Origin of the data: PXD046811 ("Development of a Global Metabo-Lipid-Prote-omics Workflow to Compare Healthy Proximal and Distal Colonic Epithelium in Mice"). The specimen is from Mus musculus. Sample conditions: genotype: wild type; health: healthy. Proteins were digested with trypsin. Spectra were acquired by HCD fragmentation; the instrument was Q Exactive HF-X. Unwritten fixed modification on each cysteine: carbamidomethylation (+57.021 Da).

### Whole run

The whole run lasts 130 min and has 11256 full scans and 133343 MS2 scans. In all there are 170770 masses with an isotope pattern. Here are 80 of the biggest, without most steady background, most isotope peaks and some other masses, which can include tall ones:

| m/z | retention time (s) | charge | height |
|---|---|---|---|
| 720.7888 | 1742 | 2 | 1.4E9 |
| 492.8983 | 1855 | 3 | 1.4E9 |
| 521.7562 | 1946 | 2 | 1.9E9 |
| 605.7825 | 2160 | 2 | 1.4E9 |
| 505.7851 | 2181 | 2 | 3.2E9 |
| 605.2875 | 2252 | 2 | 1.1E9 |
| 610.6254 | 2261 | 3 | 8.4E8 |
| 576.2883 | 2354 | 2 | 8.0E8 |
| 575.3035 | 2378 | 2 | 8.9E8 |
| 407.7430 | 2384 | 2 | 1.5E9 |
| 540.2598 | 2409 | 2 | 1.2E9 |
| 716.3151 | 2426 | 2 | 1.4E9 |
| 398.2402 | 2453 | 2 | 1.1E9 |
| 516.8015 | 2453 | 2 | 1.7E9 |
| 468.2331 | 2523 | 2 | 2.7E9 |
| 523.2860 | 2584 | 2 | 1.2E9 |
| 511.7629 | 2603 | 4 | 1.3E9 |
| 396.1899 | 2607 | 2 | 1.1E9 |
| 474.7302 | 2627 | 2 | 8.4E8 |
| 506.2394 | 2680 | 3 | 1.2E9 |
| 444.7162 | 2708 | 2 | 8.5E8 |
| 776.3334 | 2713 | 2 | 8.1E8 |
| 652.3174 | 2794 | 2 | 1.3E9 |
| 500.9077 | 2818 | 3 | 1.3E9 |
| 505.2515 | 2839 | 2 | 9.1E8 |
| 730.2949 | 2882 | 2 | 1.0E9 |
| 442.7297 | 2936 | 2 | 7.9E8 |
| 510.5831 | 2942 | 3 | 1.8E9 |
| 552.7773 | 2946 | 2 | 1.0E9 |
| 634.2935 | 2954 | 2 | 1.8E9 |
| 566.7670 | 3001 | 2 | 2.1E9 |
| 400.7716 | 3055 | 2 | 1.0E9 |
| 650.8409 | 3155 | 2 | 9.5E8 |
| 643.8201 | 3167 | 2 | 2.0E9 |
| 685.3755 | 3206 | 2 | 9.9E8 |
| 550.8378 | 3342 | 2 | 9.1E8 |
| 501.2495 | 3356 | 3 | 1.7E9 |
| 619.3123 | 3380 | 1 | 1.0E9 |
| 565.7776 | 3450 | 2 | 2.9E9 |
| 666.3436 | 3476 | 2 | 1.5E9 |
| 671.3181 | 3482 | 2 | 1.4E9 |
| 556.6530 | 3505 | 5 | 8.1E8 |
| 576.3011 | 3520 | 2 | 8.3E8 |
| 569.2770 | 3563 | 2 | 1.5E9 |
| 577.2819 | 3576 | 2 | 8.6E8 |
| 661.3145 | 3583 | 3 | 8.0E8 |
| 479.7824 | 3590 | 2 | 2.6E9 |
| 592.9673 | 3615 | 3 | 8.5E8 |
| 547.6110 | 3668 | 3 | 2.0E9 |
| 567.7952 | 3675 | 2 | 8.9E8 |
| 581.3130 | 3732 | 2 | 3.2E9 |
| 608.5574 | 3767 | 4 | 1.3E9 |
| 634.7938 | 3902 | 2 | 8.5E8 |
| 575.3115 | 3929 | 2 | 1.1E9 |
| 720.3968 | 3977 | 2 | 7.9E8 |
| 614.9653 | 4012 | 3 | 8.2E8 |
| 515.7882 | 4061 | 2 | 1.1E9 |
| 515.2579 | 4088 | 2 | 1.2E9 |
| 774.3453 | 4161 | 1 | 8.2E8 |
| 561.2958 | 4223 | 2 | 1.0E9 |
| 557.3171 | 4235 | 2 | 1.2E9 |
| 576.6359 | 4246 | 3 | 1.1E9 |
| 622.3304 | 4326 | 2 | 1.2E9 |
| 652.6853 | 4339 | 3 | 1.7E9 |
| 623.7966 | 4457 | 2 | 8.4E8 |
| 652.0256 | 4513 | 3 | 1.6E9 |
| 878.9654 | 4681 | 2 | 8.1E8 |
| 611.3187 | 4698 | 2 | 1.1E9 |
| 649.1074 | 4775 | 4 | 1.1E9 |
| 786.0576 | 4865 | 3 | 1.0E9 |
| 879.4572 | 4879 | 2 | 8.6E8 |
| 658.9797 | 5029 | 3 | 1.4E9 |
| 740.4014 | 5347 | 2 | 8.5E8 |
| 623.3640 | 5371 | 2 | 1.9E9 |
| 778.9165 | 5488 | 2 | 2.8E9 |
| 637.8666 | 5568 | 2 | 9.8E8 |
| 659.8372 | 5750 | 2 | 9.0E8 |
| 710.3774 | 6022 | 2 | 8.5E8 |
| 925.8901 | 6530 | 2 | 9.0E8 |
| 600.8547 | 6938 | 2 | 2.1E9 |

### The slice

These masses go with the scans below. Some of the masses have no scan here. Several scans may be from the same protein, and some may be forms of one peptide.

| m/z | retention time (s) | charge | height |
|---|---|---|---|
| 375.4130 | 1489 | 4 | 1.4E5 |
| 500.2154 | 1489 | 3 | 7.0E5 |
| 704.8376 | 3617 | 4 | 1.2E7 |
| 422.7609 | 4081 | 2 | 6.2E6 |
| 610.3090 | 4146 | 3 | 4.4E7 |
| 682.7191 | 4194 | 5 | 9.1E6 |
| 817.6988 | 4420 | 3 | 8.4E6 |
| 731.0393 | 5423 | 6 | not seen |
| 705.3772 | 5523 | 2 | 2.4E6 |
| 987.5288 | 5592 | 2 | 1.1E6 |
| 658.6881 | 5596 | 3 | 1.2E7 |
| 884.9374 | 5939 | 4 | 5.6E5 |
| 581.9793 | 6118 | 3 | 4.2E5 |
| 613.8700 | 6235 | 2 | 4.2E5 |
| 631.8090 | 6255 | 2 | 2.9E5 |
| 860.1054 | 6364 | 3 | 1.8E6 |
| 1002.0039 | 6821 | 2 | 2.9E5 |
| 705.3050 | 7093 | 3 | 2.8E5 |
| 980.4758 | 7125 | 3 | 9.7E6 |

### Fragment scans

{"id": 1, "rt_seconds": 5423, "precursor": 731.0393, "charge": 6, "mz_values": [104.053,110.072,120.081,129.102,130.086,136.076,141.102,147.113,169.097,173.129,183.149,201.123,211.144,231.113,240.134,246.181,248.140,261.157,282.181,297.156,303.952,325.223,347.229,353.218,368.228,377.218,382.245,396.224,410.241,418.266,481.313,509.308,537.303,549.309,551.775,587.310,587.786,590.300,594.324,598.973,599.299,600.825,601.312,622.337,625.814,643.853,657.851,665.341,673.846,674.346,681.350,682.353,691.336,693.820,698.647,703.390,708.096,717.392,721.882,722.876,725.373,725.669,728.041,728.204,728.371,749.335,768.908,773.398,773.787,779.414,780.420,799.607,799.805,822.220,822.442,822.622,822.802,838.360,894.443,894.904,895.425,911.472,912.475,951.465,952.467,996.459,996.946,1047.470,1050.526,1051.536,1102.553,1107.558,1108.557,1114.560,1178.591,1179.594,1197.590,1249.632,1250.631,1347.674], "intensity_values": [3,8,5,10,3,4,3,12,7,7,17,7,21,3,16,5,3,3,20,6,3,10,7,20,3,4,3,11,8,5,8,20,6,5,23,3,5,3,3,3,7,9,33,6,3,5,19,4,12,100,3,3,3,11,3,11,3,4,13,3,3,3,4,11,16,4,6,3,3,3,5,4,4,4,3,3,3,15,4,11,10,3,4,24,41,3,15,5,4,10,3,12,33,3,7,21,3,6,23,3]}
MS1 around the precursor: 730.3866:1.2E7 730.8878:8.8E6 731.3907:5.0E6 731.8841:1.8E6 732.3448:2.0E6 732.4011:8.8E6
Annotation:
y1 147.11
y2 261.16
y5 590.30
y6 691.34
y14^2+ 768.91
b10 1197.59
b10^2+ 599.30
y1-18 129.10
y1-17 130.09
b10-18 1179.59
a2 248.14
precursor-18^6+ 728.04
precursor-17^6+ 728.20
immonium M 104.05
immonium H 110.07
immonium F 120.08
immonium Y 136.08
precursor-17^6+ iso1 728.37
Suggested sequence: QFLMSDKPLHLEASLDKEIYYHGEPISVNVHVTNNTNK (weak)

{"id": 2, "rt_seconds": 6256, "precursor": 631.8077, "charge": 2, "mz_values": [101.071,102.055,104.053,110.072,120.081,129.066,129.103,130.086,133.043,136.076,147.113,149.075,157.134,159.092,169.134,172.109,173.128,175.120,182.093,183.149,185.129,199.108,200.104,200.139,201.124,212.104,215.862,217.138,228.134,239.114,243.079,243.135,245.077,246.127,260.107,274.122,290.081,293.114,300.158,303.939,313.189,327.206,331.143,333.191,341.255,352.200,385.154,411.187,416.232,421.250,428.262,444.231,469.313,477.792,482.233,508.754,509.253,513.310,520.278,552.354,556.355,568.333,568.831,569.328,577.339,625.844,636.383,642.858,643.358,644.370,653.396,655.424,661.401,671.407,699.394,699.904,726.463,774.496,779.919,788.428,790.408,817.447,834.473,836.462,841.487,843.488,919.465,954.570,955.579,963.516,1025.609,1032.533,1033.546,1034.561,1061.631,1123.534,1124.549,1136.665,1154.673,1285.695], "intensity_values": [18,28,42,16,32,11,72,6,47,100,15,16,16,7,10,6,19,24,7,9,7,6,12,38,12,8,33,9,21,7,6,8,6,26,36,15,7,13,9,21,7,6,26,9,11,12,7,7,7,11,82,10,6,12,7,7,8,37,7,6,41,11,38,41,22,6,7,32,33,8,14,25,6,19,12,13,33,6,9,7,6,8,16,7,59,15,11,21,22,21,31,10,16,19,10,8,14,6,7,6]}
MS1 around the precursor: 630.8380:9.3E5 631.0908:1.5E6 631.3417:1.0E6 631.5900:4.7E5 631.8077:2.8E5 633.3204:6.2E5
Annotation:
y1 147.11
y2 333.19
y6 788.43
y7 919.47
b2 245.08
y1-18 129.10
y1-17 130.09
a1 102.06
immonium M 104.05
immonium W 159.09
Suggested sequence: EDVMNILDWK (strong)

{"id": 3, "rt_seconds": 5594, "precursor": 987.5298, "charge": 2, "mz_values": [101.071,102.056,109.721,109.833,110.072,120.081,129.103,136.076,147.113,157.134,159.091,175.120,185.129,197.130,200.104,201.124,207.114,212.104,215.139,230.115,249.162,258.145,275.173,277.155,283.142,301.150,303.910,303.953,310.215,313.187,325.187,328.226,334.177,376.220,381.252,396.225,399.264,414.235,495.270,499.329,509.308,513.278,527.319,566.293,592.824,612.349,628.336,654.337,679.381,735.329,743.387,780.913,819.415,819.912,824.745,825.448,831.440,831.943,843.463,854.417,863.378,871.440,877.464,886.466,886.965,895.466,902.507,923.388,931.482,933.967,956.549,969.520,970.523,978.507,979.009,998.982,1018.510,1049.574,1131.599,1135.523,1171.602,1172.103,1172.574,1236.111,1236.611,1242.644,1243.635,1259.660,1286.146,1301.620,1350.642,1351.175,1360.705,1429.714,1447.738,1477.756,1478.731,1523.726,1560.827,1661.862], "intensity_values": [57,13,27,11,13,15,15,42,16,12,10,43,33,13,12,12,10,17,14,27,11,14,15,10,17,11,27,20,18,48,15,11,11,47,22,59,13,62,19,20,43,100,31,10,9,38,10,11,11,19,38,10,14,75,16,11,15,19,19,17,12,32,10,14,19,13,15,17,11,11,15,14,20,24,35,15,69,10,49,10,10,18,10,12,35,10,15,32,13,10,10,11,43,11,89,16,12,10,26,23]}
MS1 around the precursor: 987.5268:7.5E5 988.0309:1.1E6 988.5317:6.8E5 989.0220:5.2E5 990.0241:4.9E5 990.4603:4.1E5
Annotation:
y1 147.11
y2 275.17
y3 376.22
y4 513.28
y5 612.35
y6 743.39
y7 871.44
y8 1018.51
y9 1131.60
y10 1259.66
y11 1360.71
y12 1447.74
y13 1560.83
y13^2+ 780.91
y14 1661.86
y14^2+ 831.44
y15^2+ 895.47
b2 185.13
b3 313.19
b4 414.24
b5 527.32
b8 843.46
b9 956.55
y1-18 129.10
y2-17 258.15
y4-18 495.27
y7-17 854.42
y10-17 1242.64
y12-18 1429.71
y15-18^2+ 886.47
y15-17^2+ 886.97
b4-18 396.23
b5-18 509.31
b8-18 825.45
a2 157.13
precursor-17^2+ 979.01
internal TL-18 197.13
internal AQ 200.10
internal LS 201.12
internal QT-18 212.10
internal TL 215.14
internal QT 230.12
internal AQT-18 283.14
internal AQT 301.15
immonium Q 101.07
immonium H 110.07
immonium F 120.08
y14^2+ iso1 831.94
Suggested sequence: LAQTLSTQLFQMVHTQK (very strong)

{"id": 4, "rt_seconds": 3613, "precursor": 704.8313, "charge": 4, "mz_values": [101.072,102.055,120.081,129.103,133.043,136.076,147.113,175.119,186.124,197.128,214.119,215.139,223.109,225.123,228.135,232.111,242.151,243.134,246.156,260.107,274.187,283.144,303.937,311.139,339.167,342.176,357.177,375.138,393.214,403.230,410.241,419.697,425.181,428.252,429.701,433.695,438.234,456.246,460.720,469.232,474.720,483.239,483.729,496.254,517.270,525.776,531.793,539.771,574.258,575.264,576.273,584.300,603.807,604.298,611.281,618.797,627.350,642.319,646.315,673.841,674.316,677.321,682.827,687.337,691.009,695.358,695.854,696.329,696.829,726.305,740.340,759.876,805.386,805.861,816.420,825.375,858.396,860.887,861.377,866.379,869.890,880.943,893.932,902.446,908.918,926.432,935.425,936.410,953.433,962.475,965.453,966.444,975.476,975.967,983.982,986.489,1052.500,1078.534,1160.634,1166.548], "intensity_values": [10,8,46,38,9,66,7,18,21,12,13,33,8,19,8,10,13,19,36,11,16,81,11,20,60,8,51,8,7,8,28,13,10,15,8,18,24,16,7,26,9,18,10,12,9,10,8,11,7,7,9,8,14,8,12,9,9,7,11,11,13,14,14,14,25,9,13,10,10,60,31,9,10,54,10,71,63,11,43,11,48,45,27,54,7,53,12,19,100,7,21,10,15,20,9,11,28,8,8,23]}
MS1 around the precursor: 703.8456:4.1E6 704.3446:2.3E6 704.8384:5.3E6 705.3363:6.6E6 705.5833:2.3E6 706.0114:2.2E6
Annotation:
y1 175.12
y2 274.19
y3 403.23
y4 517.27
y5 646.32
y7 858.40
y7^2+ 429.70
y8 986.49
y10^2+ 618.80
y11^2+ 682.83
y12^2+ 740.34
y13^2+ 805.86
y14^2+ 869.89
y15^2+ 926.43
y16^2+ 975.97
b2^2+ 129.10
b7 866.38
b7^2+ 433.70
b8 965.45
b9 1078.53
b9^2+ 539.77
b10^2+ 603.81
y11-17^2+ 674.32
y14-18^2+ 860.89
y14-17^2+ 861.38
b7-17^2+ 425.18
b8-17^2+ 474.72
b14-18^2+ 825.38
immonium Q 101.07
immonium E 102.06
immonium C(cam) 133.04
immonium Y 136.08
Suggested sequence: KKN(+0.98)GNYCVLQMDQSYKPDENEVR (moderate); else KKNGN(+0.98)YCVLQMDQSYKPDENEVR (very weak)

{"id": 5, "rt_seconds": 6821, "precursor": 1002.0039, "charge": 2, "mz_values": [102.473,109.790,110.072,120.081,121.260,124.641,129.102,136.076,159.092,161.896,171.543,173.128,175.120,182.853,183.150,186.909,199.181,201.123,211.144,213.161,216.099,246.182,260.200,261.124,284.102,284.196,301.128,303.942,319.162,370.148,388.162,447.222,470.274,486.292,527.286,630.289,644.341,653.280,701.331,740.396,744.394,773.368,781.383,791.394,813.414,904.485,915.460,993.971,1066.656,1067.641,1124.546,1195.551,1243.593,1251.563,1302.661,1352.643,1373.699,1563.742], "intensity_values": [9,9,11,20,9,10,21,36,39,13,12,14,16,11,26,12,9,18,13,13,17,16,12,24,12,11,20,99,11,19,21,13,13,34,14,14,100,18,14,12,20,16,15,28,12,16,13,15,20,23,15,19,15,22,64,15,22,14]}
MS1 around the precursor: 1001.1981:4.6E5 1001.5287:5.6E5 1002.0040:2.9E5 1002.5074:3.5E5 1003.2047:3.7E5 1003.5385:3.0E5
Annotation:
y2 246.18
y5 644.34
y6 791.39
y7 904.49
y11 1302.66
y12 1373.70
b2 301.13
b3 388.16
b5 630.29
b6 701.33
y1-18 129.10
b2-17 284.10
b3-18 370.15
b11-17 1195.55
immonium F 120.08
immonium W 159.09
Suggested sequence: WNSLEAPDSVLFPWDVK (very strong)

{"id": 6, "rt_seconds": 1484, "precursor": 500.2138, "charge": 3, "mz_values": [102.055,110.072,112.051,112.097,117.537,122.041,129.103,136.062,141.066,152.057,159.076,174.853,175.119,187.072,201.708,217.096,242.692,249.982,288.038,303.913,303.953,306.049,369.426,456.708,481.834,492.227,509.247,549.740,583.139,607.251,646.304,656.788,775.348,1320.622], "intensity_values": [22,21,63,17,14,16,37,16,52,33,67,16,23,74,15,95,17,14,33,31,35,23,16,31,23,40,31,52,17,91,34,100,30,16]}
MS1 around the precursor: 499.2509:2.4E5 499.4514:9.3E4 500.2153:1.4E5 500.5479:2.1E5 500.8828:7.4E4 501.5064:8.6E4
Annotation:
y1 175.12
y4 509.25
y5 646.30
y6 775.35
y7^2+ 456.71
y8^2+ 492.23
y9^2+ 549.74
y10^2+ 607.25
y11^2+ 656.79
b2 187.07
a2 159.08
immonium E 102.06
immonium H 110.07
Suggested sequence: GEVDDAHEHGYNR (very strong)

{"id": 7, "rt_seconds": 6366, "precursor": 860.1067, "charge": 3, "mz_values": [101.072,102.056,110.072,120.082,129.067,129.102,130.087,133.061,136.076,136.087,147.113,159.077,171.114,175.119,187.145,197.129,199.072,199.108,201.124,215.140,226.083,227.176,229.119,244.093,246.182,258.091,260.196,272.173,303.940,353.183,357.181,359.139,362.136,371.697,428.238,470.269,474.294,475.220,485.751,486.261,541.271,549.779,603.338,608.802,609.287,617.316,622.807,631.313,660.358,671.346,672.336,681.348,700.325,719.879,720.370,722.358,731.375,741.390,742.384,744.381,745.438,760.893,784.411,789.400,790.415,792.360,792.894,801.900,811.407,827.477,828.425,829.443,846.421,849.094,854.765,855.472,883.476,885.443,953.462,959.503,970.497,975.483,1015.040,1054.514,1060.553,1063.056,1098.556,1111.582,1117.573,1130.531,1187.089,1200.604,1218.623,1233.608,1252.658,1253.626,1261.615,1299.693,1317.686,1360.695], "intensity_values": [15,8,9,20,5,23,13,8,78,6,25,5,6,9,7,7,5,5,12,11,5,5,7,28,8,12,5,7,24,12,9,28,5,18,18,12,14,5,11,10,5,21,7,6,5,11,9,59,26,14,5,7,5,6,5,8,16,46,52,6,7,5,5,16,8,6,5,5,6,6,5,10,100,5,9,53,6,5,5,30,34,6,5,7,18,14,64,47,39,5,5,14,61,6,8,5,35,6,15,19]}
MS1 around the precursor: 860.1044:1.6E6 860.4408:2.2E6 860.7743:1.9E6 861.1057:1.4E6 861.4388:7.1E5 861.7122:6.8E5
Annotation:
y1 147.11
y2 246.18
y4 474.29
y5 603.34
y6 660.36
y7 789.40
y8 846.42
y9 959.50
y10 1060.55
y11 1117.57
y12 1218.62
y13 1317.69
b4 470.27
b6 671.35
b7 742.38
b7^2+ 371.70
b8 855.47
b8^2+ 428.24
b9 970.50
b9^2+ 485.75
b10 1098.56
b10^2+ 549.78
b11 1261.62
b11^2+ 631.31
b12 1360.70
b13^2+ 731.38
y1-18 129.10
y1-17 130.09
y12-18 1200.60
y13-18 1299.69
b9-17 953.46
b10-17^2+ 541.27
b11-17^2+ 622.81
b12-17^2+ 672.34
b13-18^2+ 722.36
b15-17^2+ 801.90
a8 827.48
internal TG 159.08
internal IG 171.11
internal TI-28 187.15
internal TI-18 197.13
internal IS 201.12
internal TI 215.14
internal ID 229.12
internal DQ 244.09
immonium Q 101.07
immonium E 102.06
immonium Y 136.08
Suggested sequence: RAEISNAIDQYVTGTIGEGEDLVK (very strong)

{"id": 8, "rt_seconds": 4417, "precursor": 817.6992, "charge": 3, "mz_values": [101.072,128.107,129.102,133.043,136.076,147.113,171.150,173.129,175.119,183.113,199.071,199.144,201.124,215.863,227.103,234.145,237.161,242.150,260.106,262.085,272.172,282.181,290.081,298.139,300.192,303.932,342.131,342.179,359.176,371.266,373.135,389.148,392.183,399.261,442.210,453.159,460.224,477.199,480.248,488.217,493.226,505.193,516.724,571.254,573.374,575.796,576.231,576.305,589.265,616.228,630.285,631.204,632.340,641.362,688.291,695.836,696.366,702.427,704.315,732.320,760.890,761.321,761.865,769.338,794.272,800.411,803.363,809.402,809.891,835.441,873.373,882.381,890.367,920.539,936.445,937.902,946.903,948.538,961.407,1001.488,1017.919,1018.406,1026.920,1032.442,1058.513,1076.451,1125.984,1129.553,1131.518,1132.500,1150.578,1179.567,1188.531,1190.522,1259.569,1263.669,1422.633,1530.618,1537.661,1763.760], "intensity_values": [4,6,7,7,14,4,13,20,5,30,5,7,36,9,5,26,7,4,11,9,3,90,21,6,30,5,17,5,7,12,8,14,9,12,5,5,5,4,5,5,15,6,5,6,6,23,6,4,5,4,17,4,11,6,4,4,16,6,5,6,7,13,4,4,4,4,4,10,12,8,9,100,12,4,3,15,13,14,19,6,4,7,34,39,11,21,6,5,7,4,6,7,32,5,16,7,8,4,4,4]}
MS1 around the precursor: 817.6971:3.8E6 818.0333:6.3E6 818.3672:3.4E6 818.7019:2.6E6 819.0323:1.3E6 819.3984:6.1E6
Annotation:
y1 147.11
y2 234.15
y5 493.23
y6 630.29
y7 761.32
y8 890.37
y9 961.41
y10 1032.44
y10^2+ 516.72
y11 1131.52
y12 1188.53
y13 1259.57
y14 1422.63
y15 1537.66
y15^2+ 769.34
y17 1763.76
y17^2+ 882.38
y18^2+ 946.90
y19^2+ 1026.92
y20^2+ 1076.45
y21^2+ 1125.98
b2 201.12
b3 300.19
b4 399.26
y1-18 129.10
y17-18^2+ 873.37
y18-18^2+ 937.90
y19-18^2+ 1017.92
y19-17^2+ 1018.41
b2-18 183.11
b3-18 282.18
a2 173.13
a4 371.27
internal VV-28 171.15
internal VV 199.14
internal EP 227.10
internal VAA 242.15
internal VC 260.11
internal CE-28 262.09
internal CE 290.08
internal PED 342.13
internal VVC 359.18
internal VCE 389.15
internal TVVC 460.22
internal VVCE 488.22
internal PEDY 505.19
internal PEDYA 576.23
immonium C(cam) 133.04
immonium Y 136.08
Suggested sequence: VTVVCEPEDYAGVAAEMHGSDSK (very strong)

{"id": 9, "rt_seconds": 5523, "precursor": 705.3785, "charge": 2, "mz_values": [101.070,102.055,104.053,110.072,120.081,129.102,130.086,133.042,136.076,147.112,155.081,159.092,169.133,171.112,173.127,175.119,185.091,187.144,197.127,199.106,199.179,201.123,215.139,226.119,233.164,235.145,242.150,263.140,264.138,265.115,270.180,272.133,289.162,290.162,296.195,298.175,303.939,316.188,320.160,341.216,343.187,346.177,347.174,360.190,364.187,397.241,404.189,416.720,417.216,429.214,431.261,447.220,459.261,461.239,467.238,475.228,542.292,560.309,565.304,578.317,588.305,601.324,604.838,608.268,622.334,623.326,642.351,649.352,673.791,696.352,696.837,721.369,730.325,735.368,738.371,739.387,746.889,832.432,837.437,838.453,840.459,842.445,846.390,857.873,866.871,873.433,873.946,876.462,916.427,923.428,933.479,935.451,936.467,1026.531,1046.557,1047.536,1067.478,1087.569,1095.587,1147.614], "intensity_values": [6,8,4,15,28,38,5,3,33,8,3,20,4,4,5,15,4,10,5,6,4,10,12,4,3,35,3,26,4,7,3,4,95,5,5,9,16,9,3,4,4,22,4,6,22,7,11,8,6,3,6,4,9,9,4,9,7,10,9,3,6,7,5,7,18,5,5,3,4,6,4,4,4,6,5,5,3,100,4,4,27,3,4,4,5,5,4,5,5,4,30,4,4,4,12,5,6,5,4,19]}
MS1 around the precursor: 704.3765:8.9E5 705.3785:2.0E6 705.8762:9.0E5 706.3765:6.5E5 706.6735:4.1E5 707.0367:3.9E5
Annotation:
y1 175.12
y2 289.16
y3 404.19
y4 475.23
y5 588.31
y7 832.43
y7^2+ 416.72
y8 933.48
y8^2+ 467.24
y9 1046.56
y10 1147.61
b2 263.14
b3 364.19
b5 578.32
y2-17 272.13
y10-18^2+ 565.30
b3-18 346.18
b4-18 459.26
b5-18 560.31
a2 235.15
internal TP-28 171.11
internal TL-28 187.14
internal TL-18 197.13
internal TP 199.11
internal TL 215.14
internal TLT-18 298.18
internal TLT 316.19
immonium F 120.08
immonium Y 136.08
Suggested sequence: VYTLTPFLAN(+0.98)NR (very strong)

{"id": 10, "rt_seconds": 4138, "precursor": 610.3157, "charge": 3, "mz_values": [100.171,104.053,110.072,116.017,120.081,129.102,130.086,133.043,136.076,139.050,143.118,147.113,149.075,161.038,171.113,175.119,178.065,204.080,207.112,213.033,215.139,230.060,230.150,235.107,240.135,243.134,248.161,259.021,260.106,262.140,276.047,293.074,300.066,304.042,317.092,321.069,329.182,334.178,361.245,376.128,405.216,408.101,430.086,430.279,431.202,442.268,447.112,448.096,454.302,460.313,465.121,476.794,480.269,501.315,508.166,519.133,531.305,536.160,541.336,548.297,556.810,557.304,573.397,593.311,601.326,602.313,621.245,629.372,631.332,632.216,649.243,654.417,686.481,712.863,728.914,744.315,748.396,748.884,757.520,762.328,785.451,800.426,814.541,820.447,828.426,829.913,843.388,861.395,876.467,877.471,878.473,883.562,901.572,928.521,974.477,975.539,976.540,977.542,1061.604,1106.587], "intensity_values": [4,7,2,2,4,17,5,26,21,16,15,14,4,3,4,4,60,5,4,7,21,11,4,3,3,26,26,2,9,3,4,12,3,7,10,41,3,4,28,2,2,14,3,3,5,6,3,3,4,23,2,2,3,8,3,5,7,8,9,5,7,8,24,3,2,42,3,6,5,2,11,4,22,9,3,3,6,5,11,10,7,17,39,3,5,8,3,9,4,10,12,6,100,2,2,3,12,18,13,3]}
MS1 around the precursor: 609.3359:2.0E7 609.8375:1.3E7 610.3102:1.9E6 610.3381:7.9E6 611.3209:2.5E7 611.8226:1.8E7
Annotation: no assignments
Suggested sequence: unidentified

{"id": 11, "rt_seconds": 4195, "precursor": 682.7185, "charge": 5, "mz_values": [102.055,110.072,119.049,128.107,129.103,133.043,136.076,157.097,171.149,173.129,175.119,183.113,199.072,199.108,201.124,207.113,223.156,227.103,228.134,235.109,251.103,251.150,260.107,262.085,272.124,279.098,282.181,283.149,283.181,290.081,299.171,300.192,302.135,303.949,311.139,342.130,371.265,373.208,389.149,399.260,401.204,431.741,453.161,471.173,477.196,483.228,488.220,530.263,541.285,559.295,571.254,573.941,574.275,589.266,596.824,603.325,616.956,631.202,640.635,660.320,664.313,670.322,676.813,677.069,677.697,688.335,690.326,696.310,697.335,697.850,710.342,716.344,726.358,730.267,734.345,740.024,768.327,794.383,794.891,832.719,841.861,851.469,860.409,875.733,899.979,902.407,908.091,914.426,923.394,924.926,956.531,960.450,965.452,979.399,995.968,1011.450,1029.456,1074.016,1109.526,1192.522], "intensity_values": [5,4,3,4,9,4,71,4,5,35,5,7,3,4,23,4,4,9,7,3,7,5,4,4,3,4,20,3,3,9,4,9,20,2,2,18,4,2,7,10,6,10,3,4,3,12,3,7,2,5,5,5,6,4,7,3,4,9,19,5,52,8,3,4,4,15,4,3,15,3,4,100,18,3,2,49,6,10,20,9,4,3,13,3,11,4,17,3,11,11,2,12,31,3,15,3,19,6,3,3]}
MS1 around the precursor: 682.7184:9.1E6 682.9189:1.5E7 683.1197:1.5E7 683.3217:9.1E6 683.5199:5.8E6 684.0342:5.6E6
Relative to scan 8, this peptide measures about 958.48 Da heavier. Recurring here: scan 8's b2, b3 and b4. Moved by the same mass, divided by the ion's charge: that scan's y10^2+ to 995.97 (y18^2+ here).
Annotation:
y1 175.12
y7^2+ 431.74
y10^2+ 596.82
y12^2+ 697.85
y13^2+ 726.36
y14^2+ 794.89
y14^3+ 530.26
y15^2+ 860.41
y15^3+ 573.94
y16^2+ 924.93
y16^3+ 616.96
y17^2+ 960.45
y17^3+ 640.64
y18^2+ 995.97
y18^3+ 664.31
y19^3+ 697.34
y20^2+ 1074.02
y20^3+ 716.34
y21^2+ 1109.53
y21^3+ 740.02
y22^3+ 794.38
y23^3+ 832.72
y24^3+ 875.73
y25^3+ 908.09
b2 201.12
b3 300.19
b4 399.26
b5 559.30
b6 688.34
b8 914.43
b9 1029.46
b10 1192.52
b2-18 183.11
b3-18 282.18
b5-18 541.29
b6-18 670.32
b9-18 1011.45
a2 173.13
a4 371.27
internal GV-28 129.10
internal GV 157.10
internal EP-28 199.11
internal YA-28 207.11
internal EP 227.10
internal AGV 228.13
internal YA 235.11
internal DY-28 251.10
internal VC 260.11
internal CE-28 262.09
internal AAE 272.12
internal DY 279.10
internal CE 290.08
internal AGVA 299.17
internal PED 342.13
internal VCE 389.15
internal EPED 471.17
internal VVCE 488.22
immonium E 102.06
immonium H 110.07
immonium C(cam) 133.04
immonium Y 136.08
y15^3+ iso1 574.28
Suggested sequence: VTVVCEPEDYAGVAAEMHGSDSKDTSLETRR (very strong)

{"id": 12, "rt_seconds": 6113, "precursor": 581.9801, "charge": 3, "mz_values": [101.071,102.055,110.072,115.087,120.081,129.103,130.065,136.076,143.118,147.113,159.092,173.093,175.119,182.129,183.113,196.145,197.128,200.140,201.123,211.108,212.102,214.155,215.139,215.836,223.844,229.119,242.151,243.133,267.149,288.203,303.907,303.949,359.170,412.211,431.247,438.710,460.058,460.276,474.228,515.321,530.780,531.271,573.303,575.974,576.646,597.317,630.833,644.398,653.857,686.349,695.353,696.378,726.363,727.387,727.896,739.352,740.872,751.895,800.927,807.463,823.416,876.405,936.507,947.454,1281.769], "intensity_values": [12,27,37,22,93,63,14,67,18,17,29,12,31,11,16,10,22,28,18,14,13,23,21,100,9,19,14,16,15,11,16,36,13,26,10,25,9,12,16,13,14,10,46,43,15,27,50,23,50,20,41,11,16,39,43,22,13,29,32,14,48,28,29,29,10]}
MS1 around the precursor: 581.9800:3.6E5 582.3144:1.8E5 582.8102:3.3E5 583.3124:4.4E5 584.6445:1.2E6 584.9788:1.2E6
Annotation:
y1 175.12
y2 288.20
y5 739.35
y6 876.41
y6^2+ 438.71
y7 947.45
y7^2+ 474.23
y8^2+ 530.78
y10^2+ 630.83
y11^2+ 695.35
y12^2+ 751.90
b2 242.15
y11-18^2+ 686.35
a1 101.07
a2 214.16
precursor-18^3+ 575.97
immonium E 102.06
immonium H 110.07
immonium Y 136.08
Suggested sequence: QLLESLLAHYCQLR (very strong)

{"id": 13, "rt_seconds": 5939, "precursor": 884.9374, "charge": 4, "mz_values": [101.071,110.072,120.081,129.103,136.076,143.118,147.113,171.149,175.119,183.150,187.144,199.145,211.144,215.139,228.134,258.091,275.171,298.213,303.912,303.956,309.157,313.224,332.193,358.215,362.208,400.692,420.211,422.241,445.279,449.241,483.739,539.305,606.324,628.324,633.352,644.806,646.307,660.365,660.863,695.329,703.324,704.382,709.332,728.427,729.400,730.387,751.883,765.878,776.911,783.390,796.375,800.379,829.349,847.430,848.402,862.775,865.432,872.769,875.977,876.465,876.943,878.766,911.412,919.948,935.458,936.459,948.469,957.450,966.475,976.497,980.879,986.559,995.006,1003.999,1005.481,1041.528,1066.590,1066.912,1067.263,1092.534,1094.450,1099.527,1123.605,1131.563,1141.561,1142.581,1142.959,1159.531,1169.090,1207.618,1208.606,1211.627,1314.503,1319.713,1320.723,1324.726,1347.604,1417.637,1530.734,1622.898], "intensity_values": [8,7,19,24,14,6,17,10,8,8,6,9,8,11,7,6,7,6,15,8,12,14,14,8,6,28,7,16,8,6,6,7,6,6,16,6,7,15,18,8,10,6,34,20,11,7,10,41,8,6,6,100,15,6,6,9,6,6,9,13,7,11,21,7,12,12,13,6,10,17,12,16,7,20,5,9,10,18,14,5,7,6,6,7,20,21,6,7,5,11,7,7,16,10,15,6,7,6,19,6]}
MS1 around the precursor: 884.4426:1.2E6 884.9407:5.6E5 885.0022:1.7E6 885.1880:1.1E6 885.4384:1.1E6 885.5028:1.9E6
Annotation:
y1 147.11
y4 420.21
y6 646.31
y7 703.32
y8 800.38
y8^2+ 400.69
y10 1041.53
y11 1142.58
y19^2+ 1004.00
b7 796.38
b10 1141.56
b11^2+ 644.81
b12 1417.64
b12^2+ 709.33
b13 1530.73
b13^2+ 765.88
b16^2+ 919.95
b17^2+ 976.50
y1-18 129.10
y9-17 911.41
y19-18^2+ 995.01
internal PPN 309.16
internal IPPN 422.24
immonium Q 101.07
immonium H 110.07
immonium F 120.08
Suggested sequence: KLGEHACPFTFEIPPNLPCSVTLQPGPEDTGK (strong)
Likely also present: ALESPERPFLAILGGAK, 2+, precursor 885.00. Ions: y3 275.17, y4 332.19, y5 445.28, b12 1324.73, b16 1622.90

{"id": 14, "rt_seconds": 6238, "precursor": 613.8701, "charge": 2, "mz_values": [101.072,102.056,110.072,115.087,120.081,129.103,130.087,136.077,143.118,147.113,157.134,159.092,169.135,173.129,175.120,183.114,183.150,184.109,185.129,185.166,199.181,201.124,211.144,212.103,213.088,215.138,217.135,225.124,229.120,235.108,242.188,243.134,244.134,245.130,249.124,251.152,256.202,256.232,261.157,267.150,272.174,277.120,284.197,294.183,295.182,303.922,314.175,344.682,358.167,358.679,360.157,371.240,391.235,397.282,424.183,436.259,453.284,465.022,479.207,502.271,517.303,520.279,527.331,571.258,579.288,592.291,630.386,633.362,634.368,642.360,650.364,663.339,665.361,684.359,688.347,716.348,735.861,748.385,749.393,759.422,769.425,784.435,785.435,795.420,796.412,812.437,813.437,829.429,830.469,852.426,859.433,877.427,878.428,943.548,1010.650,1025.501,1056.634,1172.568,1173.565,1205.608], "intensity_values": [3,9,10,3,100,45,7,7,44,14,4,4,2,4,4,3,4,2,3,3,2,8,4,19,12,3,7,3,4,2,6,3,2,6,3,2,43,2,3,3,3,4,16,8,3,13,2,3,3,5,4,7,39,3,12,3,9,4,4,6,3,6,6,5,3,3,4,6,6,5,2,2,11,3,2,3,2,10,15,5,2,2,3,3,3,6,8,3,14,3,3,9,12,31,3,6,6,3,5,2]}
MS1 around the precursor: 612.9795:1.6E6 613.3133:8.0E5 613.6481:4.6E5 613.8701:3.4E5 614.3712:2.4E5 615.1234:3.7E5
Annotation: no assignments
Suggested sequence: unknown
A peptide near this m/z would explain some peaks: KIPNPDFFEDLEPFK, 3+, precursor 612.65. Ions: y1 147.11, b2 242.19, y2 294.18, y3 391.24, b4 453.28, y4 520.28, y5 633.36, b6 665.36, y6 748.39, y7 877.43

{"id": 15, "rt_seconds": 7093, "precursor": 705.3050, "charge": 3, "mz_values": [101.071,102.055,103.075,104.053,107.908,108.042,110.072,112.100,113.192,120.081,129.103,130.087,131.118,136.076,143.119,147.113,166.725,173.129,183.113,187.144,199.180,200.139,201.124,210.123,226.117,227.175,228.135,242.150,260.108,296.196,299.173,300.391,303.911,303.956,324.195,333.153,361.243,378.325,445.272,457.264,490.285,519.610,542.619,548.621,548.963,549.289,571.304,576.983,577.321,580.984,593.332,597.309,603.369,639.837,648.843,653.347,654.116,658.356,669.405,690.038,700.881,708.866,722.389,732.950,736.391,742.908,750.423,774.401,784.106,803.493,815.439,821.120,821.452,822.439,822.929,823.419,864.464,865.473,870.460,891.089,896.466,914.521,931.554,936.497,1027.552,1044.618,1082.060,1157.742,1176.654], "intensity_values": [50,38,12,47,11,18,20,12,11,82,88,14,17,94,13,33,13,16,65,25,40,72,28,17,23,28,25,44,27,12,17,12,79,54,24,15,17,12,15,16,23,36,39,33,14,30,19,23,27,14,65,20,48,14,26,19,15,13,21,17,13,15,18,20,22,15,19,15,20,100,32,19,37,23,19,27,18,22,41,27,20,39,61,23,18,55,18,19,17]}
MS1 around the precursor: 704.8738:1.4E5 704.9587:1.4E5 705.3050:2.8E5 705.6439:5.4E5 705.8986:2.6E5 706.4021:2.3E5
Annotation: no assignments
Suggested sequence: no reliable match

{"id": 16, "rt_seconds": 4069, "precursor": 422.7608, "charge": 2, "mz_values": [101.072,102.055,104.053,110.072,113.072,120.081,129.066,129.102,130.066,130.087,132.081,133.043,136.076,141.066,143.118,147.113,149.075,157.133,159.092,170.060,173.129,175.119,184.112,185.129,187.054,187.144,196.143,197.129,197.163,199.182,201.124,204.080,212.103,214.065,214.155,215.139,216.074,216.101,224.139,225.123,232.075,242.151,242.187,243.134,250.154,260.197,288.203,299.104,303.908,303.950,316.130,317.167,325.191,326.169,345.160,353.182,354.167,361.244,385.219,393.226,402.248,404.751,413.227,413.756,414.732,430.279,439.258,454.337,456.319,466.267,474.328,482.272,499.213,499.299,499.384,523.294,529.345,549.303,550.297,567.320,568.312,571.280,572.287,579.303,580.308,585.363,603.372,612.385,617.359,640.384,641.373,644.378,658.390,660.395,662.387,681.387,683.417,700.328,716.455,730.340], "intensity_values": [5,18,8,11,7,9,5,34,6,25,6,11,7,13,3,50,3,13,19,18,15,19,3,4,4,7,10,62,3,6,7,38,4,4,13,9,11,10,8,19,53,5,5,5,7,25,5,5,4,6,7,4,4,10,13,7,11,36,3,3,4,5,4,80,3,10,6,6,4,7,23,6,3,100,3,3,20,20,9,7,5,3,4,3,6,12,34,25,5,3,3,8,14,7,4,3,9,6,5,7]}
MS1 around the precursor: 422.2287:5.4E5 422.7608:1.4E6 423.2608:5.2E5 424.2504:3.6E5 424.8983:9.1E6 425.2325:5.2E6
Annotation:
y1 147.11
y2 260.20
y3 361.24
y4 474.33
y5 603.37
y6 716.46
b2 242.15
y1-18 129.10
y1-17 130.09
y2-18 242.19
y4-18 456.32
y5-18 585.36
b2-18 224.14
b2-17 225.12
b3-18 353.18
b3-17 354.17
b4-18 466.27
b5-18 567.32
b6-17 681.39
a1 101.07
a2 214.16
precursor-18^2+ 413.76
immonium E 102.06
Suggested sequence: QLELTLK (very strong)

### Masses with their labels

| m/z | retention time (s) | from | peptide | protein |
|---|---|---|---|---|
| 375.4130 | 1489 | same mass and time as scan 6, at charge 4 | GEVDDAHEHGYNR | Arfip1 |
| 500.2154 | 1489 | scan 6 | GEVDDAHEHGYNR | Arfip1 |
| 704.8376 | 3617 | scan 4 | KKN(+0.98)GNYCVLQMDQSYKPDENEVR (site uncertain) | Atic |
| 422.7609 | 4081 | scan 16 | QLELTLK | Arfip1 |
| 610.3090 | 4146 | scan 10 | unknown | - |
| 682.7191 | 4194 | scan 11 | VTVVCEPEDYAGVAAEMHGSDSKDTSLETRR | Atic |
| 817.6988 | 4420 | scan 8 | VTVVCEPEDYAGVAAEMHGSDSK | Atic |
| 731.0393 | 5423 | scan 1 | QFLMSDKPLHLEASLDKEIYYHGEPISVNVHVTNNTNK (uncertain) | Arrb1, if the peptide is right |
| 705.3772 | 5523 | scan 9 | VYTLTPFLAN(+0.98)NR | Arrb1 |
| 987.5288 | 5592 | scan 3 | LAQTLSTQLFQMVHTQK | Arfip1 |
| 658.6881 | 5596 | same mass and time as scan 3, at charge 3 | LAQTLSTQLFQMVHTQK | Arfip1 |
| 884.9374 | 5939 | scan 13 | KLGEHACPFTFEIPPNLPCSVTLQPGPEDTGK | Arrb1 |
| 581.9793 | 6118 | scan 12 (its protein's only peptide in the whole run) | QLLESLLAHYCQLR | Wdr59 (or a close relative) (rests on one peptide) |
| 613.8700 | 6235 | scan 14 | unknown | - |
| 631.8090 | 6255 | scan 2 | EDVMNILDWK | Ireb2 |
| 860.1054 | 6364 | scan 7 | RAEISNAIDQYVTGTIGEGEDLVK | Atic |
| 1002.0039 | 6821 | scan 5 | WNSLEAPDSVLFPWDVK | Ireb2 |
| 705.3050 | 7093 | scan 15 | unknown | - |
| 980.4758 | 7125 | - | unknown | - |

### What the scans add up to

- Scans 2 and 5: 2 peptides of Iron-responsive element-binding protein 2 (Ireb2, Q811J3). These scans cover residues 62-71 and 698-714 of its 963 residues.
- Scans 3, 6 and 16: 3 peptides of Arfaptin-1 (Arfip1, G5E8V9). These scans cover residues 19-31, 178-194 and 347-353 of its 373 residues.
- Scans 4, 7, 8 and 11: 4 peptides of Bifunctional purine biosynthesis protein ATIC (Atic, Q9CWJ9). These scans cover residues 142-172, 357-379 and 484-507 of its 592 residues.
- Scans 9 and 13: 2 peptides of Beta-arrestin-1 (Arrb1, Q8BWG8). These scans cover residues 107-138 and 271-282 of its 418 residues. Scan 1 may belong here too.